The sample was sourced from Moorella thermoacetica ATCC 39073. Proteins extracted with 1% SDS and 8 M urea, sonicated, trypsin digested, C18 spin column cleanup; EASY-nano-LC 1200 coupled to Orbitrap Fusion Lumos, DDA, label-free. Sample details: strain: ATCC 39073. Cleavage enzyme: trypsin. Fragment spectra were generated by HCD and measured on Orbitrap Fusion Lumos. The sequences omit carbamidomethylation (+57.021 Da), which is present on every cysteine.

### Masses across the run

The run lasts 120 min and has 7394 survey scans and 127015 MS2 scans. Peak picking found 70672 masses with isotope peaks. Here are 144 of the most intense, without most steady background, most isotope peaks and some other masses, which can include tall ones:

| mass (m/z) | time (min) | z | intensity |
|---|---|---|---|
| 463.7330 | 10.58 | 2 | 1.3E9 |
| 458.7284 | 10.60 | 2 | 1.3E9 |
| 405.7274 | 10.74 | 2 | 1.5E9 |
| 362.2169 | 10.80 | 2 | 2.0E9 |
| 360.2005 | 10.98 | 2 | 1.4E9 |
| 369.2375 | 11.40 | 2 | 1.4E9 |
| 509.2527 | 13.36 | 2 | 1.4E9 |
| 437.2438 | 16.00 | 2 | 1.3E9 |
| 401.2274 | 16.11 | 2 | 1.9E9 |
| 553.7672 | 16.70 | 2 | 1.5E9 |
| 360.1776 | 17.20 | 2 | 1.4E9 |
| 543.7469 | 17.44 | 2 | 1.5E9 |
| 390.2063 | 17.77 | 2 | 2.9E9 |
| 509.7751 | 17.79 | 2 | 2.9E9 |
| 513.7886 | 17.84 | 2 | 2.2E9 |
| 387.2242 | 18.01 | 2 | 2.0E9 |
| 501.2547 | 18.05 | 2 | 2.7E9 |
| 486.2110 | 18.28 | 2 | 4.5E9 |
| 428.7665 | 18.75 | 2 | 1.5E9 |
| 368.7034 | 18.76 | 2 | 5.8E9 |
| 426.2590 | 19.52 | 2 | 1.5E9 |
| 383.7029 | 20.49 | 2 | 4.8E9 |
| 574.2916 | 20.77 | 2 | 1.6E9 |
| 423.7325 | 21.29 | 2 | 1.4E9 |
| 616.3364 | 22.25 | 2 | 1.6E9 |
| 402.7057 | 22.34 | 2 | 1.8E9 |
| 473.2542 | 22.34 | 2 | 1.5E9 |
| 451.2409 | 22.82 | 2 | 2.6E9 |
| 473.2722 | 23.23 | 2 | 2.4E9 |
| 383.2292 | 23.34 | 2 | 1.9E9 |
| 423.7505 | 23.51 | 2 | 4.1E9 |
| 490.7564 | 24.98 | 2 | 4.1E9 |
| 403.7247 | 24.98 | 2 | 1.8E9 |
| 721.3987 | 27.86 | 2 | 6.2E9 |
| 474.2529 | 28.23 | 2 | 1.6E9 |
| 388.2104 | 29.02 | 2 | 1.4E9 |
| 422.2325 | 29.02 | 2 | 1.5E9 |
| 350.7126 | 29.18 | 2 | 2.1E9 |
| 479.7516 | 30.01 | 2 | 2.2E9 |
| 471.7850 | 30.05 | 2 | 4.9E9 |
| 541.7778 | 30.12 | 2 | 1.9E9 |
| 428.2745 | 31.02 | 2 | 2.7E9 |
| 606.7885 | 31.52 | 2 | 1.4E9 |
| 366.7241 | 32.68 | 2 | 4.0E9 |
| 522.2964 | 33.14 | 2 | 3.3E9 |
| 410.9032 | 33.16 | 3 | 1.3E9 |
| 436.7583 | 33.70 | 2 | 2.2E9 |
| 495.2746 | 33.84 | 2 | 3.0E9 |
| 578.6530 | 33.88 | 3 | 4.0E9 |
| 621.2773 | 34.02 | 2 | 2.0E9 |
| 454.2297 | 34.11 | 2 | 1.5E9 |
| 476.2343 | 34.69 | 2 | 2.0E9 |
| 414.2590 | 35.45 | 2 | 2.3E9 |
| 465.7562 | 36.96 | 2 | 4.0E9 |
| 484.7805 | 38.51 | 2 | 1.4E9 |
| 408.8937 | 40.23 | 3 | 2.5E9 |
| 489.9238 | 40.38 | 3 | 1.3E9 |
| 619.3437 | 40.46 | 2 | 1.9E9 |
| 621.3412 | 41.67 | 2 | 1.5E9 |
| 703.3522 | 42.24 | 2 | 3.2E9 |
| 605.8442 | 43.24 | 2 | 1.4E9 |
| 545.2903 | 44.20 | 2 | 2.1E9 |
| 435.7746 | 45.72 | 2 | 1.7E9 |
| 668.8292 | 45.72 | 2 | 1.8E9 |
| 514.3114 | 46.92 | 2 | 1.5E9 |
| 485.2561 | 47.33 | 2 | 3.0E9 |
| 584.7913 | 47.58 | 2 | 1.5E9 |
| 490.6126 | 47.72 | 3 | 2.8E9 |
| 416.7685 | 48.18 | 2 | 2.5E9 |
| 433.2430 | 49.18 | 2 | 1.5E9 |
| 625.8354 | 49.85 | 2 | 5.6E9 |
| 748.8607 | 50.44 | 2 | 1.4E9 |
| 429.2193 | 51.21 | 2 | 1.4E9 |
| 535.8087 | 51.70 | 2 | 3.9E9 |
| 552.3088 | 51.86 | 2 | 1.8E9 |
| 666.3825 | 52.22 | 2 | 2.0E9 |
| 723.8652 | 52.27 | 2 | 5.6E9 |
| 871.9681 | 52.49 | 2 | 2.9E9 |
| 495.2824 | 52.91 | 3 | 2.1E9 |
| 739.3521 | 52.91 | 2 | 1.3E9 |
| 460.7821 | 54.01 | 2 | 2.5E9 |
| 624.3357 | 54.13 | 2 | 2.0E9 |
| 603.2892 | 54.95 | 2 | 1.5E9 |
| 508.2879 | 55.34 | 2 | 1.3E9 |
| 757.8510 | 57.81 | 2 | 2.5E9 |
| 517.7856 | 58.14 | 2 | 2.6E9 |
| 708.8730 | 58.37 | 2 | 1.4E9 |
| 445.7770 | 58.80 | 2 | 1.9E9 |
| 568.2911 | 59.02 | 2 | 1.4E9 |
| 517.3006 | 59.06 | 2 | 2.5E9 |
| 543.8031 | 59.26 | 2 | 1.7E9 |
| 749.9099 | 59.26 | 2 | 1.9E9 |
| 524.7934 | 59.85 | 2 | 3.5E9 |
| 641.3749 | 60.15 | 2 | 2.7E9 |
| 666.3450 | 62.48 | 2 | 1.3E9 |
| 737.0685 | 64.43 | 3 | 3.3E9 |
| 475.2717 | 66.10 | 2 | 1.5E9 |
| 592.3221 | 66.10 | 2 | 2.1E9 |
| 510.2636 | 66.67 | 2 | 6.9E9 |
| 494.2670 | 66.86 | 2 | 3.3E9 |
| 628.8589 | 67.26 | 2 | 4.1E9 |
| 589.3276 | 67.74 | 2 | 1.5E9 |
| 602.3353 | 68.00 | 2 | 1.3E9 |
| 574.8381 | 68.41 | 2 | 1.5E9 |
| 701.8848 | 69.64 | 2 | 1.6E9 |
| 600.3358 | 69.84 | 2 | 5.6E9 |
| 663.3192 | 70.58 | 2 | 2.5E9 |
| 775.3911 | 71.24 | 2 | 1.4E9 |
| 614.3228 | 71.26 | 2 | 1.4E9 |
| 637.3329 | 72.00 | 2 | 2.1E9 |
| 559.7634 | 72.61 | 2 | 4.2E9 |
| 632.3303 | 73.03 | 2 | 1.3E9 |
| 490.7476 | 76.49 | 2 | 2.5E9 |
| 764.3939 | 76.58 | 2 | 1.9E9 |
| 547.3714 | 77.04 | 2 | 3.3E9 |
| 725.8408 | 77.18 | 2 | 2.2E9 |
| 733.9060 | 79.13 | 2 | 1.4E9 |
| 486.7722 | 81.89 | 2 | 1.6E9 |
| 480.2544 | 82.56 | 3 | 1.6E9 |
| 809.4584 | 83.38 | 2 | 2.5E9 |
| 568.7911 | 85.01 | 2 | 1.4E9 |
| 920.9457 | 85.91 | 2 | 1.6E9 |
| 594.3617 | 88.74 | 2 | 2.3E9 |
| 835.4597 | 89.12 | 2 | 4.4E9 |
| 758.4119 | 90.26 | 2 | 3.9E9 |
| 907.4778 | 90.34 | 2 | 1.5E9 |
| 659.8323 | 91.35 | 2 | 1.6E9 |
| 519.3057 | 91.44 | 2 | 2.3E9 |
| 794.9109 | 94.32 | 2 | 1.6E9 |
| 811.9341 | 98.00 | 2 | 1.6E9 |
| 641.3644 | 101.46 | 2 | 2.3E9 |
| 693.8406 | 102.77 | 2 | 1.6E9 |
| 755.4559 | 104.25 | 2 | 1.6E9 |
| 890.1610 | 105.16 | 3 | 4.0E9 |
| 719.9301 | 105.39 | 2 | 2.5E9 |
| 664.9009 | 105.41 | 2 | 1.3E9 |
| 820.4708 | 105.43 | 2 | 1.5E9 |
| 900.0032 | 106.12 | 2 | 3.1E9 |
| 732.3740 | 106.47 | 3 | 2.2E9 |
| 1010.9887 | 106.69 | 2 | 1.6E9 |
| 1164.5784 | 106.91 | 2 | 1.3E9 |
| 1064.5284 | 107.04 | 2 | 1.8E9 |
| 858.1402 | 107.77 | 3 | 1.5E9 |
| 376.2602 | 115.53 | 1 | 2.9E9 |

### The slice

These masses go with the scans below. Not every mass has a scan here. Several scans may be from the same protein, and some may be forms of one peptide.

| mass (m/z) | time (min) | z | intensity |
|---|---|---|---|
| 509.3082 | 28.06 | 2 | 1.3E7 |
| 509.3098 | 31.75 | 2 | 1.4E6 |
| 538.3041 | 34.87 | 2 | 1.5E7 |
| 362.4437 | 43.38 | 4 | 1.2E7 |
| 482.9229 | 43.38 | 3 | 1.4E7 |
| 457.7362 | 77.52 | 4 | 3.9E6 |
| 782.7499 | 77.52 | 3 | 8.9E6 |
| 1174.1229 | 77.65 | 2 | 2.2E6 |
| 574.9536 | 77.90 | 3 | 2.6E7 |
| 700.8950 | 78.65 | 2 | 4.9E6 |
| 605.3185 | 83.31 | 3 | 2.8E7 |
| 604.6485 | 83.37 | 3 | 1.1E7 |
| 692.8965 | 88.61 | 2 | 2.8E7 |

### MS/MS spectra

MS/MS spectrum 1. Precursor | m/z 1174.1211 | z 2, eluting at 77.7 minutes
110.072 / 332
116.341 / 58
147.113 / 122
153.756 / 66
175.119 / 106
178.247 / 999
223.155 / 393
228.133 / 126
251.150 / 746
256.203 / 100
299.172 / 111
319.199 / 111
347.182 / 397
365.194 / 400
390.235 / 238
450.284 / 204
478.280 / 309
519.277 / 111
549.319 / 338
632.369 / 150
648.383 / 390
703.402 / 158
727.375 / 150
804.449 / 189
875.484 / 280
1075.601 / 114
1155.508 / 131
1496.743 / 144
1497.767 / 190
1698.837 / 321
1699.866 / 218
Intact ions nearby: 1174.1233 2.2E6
Proposed peptide: HLNIAVTTGNSYTVATALEATAK at M+1, probability 0.98
Fragment annotation: 110.072: immonium H, 147.113: y1, 223.155: a2, 228.133: int LN, 251.150: b2, 299.172: int NIA, 319.199: y3, 347.182: b3-18, 365.194: b3, 390.235: y4, 450.284: a4, 478.280: b4, 519.277: y5, 549.319: b5, 632.369: y6, 648.383: b6, 703.402: y7, 727.375: b14-18^2, 804.449: y8, 875.484: y9, 1075.601: y11, 1496.743: y15, 1698.837: y17

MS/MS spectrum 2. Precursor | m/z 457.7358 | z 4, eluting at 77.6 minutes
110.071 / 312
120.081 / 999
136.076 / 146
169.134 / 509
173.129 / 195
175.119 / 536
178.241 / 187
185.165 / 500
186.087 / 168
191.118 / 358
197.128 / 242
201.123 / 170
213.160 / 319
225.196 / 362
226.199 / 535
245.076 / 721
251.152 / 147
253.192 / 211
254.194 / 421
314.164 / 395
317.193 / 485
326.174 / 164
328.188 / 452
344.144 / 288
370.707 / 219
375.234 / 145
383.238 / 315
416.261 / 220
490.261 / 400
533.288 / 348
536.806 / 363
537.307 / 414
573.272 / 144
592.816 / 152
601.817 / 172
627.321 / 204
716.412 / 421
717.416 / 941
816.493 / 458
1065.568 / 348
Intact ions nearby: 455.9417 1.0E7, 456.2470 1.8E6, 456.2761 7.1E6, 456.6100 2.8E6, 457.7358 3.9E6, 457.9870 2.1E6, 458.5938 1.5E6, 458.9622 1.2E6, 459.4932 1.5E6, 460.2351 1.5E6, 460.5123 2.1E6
Proposed peptide: FAFM(ox)IHPLDIHDVTR, probability 0.99
Fragment annotation: 110.071: immonium H, 120.081: immonium F, 175.119: y1, 191.118: a2, 314.164: y5^2, 326.174: int PLD, 370.707: y6^2, 375.234: y3, 490.261: y4, 533.288: y9^2, 592.816: y10-18^2, 601.817: y10^2, 627.321: y5, 1065.568: y9

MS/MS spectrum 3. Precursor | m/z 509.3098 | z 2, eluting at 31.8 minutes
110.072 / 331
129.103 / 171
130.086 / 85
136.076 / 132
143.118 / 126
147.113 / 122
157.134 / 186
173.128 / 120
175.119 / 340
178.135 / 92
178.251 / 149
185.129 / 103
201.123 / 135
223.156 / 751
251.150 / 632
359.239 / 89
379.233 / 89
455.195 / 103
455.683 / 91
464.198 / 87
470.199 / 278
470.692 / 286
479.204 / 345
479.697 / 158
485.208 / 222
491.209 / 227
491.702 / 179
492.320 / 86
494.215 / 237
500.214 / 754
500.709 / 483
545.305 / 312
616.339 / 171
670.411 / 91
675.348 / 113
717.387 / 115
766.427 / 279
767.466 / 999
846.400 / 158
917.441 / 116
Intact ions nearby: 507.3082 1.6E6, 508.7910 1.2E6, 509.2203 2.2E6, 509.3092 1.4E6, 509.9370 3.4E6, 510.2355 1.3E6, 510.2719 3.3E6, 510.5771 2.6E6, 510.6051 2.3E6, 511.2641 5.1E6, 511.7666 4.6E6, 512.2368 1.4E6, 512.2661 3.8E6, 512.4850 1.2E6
Proposed peptide: HLPPALLEK, probability 0.90
Fragment annotation: 110.072: immonium H, 129.103: y1-18, 130.086: y1-17, 147.113: y1, 223.156: a2, 251.150: b2, 379.233: int LPPA, 492.320: int PPALL, 670.411: y6, 767.466: y7
Looks chimeric with: ALVAHTSMTAGEIAR (3+), giving 175.119: y1, 185.129: b2, 359.239: y3, 545.305: y5, 616.339: y6, 717.387: y7

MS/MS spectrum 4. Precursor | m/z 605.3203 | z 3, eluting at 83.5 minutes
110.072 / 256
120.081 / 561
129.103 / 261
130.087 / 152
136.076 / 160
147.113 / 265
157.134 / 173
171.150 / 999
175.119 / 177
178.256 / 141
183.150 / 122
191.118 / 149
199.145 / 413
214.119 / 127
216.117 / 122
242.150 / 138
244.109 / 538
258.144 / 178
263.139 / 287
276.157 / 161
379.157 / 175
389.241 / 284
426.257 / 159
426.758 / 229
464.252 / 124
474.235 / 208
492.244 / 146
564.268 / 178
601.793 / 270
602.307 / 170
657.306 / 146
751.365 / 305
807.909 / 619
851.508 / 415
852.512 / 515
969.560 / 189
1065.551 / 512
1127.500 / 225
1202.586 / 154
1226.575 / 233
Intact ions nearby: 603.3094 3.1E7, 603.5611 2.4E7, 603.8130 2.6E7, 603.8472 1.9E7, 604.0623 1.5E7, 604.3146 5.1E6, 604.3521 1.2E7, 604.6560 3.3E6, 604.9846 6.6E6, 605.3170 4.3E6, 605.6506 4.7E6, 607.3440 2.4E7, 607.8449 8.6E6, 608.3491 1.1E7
Proposed peptide: unknown

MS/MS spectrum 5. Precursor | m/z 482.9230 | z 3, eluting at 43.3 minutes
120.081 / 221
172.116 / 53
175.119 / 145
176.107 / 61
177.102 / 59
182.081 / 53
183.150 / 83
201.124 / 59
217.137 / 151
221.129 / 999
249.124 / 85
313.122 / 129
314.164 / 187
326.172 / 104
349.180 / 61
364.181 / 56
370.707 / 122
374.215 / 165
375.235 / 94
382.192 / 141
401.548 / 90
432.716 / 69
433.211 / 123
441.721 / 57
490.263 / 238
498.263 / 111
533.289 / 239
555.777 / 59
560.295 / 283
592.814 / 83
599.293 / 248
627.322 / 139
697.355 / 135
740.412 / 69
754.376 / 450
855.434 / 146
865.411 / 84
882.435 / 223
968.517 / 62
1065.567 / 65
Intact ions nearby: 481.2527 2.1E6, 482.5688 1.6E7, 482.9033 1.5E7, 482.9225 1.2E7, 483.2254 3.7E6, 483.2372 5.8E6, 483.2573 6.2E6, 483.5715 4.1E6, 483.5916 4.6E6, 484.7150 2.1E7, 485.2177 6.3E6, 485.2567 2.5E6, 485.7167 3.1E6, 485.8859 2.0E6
Compared with scan 2, the neutral mass is about 381.17 Da lighter. The peaks in common include scan 2's y1, y3, y4, y5, y5^2, y6^2, y9 and y9^2.
Proposed peptide: MIHPLDIHDVTR, probability 0.99
Fragment annotation: 175.119: y1, 217.137: a2, 314.164: y5^2, 326.172: int PLD, 364.181: b3-18, 370.707: y6^2, 375.235: y3, 382.192: b3, 401.548: y10^3, 490.263: y4, 533.289: y9^2, 592.814: y10-18^2, 627.322: y5, 740.412: y6, 855.434: y7, 968.517: y8, 1065.567: y9

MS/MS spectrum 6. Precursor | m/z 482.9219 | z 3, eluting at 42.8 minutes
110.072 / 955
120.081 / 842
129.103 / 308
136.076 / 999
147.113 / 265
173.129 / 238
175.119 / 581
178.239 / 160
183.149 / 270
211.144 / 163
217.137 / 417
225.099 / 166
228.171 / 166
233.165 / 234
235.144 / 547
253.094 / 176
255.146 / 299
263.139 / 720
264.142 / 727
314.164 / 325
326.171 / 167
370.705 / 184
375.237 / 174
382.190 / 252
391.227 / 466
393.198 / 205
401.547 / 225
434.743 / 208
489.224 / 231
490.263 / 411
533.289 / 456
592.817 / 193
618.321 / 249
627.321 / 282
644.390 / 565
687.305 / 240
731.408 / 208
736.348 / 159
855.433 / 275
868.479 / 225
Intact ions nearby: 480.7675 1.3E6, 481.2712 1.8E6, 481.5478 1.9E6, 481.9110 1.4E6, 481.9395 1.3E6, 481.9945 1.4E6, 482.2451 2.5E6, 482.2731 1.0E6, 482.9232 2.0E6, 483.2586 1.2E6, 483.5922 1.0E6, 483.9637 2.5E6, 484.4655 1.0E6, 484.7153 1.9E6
Same precursor as scan 5 and at about the same time. The peaks in common include that scan's y3, y4, y5, y5^2, y6^2, y7, y9^2 and y10^3.
Proposed peptide: MIHPLDIHDVTR, probability 0.99
Fragment annotation: 110.072: immonium H, 175.119: y1, 217.137: a2, 314.164: y5^2, 326.171: int PLD, 370.705: y6^2, 375.237: y3, 382.190: b3, 401.547: y10^3, 490.263: y4, 533.289: y9^2, 592.817: y10-18^2, 627.321: y5, 855.433: y7

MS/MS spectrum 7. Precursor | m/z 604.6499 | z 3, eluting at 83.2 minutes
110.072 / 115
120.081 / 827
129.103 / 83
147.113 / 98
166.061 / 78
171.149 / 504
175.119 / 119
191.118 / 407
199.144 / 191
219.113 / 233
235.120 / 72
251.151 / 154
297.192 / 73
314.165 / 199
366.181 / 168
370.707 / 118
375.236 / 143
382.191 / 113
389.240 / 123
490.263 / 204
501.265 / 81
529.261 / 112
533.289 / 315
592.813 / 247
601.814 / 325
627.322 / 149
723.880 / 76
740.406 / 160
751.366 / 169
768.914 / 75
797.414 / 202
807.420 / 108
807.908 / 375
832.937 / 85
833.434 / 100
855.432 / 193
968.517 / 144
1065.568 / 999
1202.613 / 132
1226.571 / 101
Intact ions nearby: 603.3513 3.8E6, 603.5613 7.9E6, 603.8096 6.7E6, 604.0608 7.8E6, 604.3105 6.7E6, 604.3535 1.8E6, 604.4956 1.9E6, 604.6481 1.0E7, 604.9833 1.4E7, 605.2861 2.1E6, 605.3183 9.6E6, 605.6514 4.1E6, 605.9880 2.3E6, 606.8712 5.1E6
Compared with scan 2, the neutral mass is about 15.99 Da lighter. Recurring here: that scan's y3, y4, y5, y5^2, y6^2, y9, y9^2 and y10^2.
Proposed peptide: FAFMIHPLDIHDVTR, probability 0.99
Fragment annotation: 110.072: immonium H, 120.081: immonium F, 175.119: y1, 191.118: a2, 219.113: b2, 235.120: int HP, 251.151: int IH, 314.165: y5^2, 366.181: b3, 370.707: y6^2, 375.236: y3, 382.191: int MIH, 490.263: y4, 529.261: int FMIH, 533.289: y9^2, 592.813: y10-18^2, 601.814: y10^2, 627.322: y5, 723.880: y12^2, 740.406: y6, 797.414: y13^2, 832.937: y14^2, 833.434: y14^2 13C, 855.432: y7, 968.517: y8, 1065.568: y9

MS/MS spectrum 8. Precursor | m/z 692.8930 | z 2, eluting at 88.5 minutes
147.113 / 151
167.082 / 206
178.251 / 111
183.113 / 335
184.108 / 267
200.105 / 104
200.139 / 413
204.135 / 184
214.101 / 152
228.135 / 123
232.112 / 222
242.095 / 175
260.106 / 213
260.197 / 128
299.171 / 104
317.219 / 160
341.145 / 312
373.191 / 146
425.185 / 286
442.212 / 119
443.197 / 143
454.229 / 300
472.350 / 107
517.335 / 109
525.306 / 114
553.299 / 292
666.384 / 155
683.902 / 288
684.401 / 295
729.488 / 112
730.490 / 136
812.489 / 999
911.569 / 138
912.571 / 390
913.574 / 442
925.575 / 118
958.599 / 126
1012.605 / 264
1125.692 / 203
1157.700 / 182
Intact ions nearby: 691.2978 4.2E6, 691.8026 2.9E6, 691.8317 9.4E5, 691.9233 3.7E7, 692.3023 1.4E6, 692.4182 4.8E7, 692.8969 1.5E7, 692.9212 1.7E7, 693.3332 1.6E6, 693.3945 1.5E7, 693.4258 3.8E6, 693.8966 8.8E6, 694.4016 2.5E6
Proposed peptide: QMLSLPQDLVIK, probability 0.90
Fragment annotation: 147.113: y1, 232.112: a2, 242.095: b2-18, 260.106: b2, 260.197: y2, 341.145: int PQD, 373.191: b3, 442.212: b4-18, 443.197: b4-17, 454.229: int LPQD, 472.350: y4, 553.299: int PQDLV, 666.384: int PQDLVI, 812.489: y7, 925.575: y8, 1012.605: y9, 1125.692: y10
Looks chimeric with: QVAQEVLVTVLGK (2+), giving 204.135: y2, 228.135: b2, 299.171: b3, 317.219: y3, 517.335: y5, 729.488: y7

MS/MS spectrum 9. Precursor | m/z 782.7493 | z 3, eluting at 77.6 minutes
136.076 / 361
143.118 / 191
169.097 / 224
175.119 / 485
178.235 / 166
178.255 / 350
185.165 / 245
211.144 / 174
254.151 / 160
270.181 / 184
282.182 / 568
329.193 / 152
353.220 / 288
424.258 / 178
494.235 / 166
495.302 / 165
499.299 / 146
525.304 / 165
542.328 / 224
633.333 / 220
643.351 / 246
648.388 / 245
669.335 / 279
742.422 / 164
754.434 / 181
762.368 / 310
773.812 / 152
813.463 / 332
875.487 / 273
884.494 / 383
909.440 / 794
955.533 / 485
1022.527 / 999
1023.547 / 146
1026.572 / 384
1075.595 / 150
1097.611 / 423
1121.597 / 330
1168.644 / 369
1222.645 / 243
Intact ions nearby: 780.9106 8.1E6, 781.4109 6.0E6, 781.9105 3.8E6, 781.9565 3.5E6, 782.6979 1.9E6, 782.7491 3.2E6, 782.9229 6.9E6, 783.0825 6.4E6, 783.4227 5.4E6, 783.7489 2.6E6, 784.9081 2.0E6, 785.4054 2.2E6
Proposed peptide: HLNIAVTTGNSYTVATALEATAK, probability 0.60
Fragment annotation: 136.076: immonium Y, 648.388: b6, 875.487: y9, 1075.595: y11
Looks chimeric with: LPALAAAAAAVGSPQVR (2+), giving 175.119: y1, 211.144: b2, 282.182: b3, 499.299: y4, 643.351: y6, 742.422: y7, 813.463: y8, 884.494: y9, 955.533: y10, 1026.572: y11, 1097.611: y12, 1168.644: y13

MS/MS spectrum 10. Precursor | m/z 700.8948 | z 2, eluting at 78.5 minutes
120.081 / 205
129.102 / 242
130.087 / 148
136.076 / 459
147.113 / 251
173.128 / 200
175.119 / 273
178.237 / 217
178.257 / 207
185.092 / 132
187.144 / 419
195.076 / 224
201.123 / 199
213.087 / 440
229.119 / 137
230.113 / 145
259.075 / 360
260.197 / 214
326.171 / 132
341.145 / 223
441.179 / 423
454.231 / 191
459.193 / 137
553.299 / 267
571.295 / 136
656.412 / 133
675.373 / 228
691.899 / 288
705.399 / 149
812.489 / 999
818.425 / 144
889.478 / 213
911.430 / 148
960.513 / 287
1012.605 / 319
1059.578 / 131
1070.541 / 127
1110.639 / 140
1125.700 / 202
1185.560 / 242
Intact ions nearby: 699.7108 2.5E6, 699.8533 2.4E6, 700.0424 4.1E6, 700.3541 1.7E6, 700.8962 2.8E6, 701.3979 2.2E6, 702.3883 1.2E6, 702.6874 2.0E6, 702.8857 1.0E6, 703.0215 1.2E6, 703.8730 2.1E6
Compared with scan 8, this peptide measures about 16.00 Da heavier. The peaks in common include that scan's y1, y2, y7, y9 and y10.
Proposed peptide: QM(ox)LSLPQDLVIK, probability 0.90
Fragment annotation: 129.102: y1-18, 130.087: y1-17, 147.113: y1, 259.075: b2-17, 260.197: y2, 341.145: int PQD, 454.231: int LPQD, 459.193: b4-17, 553.299: int PQDLV, 571.295: b5-18, 812.489: y7, 911.430: b8-18, 1012.605: y9, 1125.700: y10

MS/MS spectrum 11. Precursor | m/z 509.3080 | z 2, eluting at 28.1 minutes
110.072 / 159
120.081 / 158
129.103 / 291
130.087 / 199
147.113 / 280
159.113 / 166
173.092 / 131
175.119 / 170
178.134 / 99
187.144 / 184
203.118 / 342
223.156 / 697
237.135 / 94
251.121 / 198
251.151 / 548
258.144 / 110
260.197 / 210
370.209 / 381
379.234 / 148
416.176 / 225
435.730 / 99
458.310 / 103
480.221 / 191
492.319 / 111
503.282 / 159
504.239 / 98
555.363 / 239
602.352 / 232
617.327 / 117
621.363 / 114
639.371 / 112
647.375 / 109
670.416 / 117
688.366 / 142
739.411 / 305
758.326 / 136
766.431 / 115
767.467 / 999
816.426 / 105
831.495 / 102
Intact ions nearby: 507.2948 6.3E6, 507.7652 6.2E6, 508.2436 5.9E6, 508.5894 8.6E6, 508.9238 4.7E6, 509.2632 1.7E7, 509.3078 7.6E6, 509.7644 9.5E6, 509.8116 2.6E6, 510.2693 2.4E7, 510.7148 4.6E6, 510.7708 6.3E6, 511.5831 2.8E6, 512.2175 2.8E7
The same precursor as scan 3, but 4 min earlier. The peaks in common include that scan's b2, y1, y6 and y7.
Proposed peptide: HLPPALLEK, probability 0.90
Fragment annotation: 110.072: immonium H, 129.103: y1-18, 130.087: y1-17, 147.113: y1, 223.156: a2, 251.151: b2, 258.144: y2-18, 379.234: int LPPA, 492.319: int PPALL, 621.363: int PPALLE, 670.416: y6, 767.467: y7
Looks chimeric with: FMHVNELK (2+), giving 260.197: y2, 416.176: b3, 503.282: y4, 602.352: y5, 739.411: y6, 758.326: b6

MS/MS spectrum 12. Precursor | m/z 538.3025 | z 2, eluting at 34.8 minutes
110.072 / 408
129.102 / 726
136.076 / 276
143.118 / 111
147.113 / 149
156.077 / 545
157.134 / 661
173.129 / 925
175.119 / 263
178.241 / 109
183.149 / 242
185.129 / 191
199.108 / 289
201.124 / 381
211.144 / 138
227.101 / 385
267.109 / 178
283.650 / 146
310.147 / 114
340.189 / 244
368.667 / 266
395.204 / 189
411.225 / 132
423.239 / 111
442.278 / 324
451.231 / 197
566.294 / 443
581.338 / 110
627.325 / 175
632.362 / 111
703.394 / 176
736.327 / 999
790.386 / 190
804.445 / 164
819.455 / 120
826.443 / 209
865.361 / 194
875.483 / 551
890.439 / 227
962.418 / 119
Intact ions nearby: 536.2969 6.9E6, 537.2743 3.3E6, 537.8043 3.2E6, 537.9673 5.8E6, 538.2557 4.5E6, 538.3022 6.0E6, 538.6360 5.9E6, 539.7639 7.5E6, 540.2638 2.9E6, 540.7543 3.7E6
Proposed peptide: TVATALEATAK, probability 0.99
Fragment annotation: 129.102: y1-18, 147.113: y1, 173.129: a2, 201.124: b2, 632.362: y6, 703.394: y7, 804.445: y8, 875.483: y9

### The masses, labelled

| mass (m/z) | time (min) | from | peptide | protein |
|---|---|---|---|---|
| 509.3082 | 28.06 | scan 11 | HLPPALLEK | Shikimate/quinate 5-dehydrogenase (Q2RM51) |
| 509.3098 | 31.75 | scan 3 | HLPPALLEK | Shikimate/quinate 5-dehydrogenase (Q2RM51) |
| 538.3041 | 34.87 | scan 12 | TVATALEATAK | Shikimate/quinate 5-dehydrogenase (Q2RM51) |
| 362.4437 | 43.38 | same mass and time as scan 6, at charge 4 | MIHPLDIHDVTR | Shikimate/quinate 5-dehydrogenase (Q2RM51) |
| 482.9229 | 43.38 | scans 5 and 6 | MIHPLDIHDVTR | Shikimate/quinate 5-dehydrogenase (Q2RM51) |
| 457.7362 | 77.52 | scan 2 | FAFM(ox)IHPLDIHDVTR | Shikimate/quinate 5-dehydrogenase (Q2RM51) |
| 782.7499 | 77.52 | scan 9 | HLNIAVTTGNSYTVATALEATAK (uncertain) | Shikimate/quinate 5-dehydrogenase (Q2RM51), if the peptide is right |
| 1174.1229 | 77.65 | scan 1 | HLNIAVTTGNSYTVATALEATAK at M+1 | Shikimate/quinate 5-dehydrogenase (Q2RM51) |
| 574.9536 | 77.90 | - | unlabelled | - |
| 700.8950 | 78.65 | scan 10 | QM(ox)LSLPQDLVIK | Shikimate/quinate 5-dehydrogenase (Q2RM51) |
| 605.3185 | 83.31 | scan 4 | unlabelled | - |
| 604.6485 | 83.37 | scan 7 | FAFMIHPLDIHDVTR | Shikimate/quinate 5-dehydrogenase (Q2RM51) |
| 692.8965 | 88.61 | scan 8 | QMLSLPQDLVIK | Shikimate/quinate 5-dehydrogenase (Q2RM51) |

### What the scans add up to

- Scans 1, 2, 3, 5, 6, 7, 8, 10, 11 and 12: 6 peptides of Shikimate/quinate 5-dehydrogenase (Moth_0150, Q2RM51). These scans cover residues 4-18, 25-33, 69-80 and 116-138 of its 360 residues. Scan 9 may belong here too.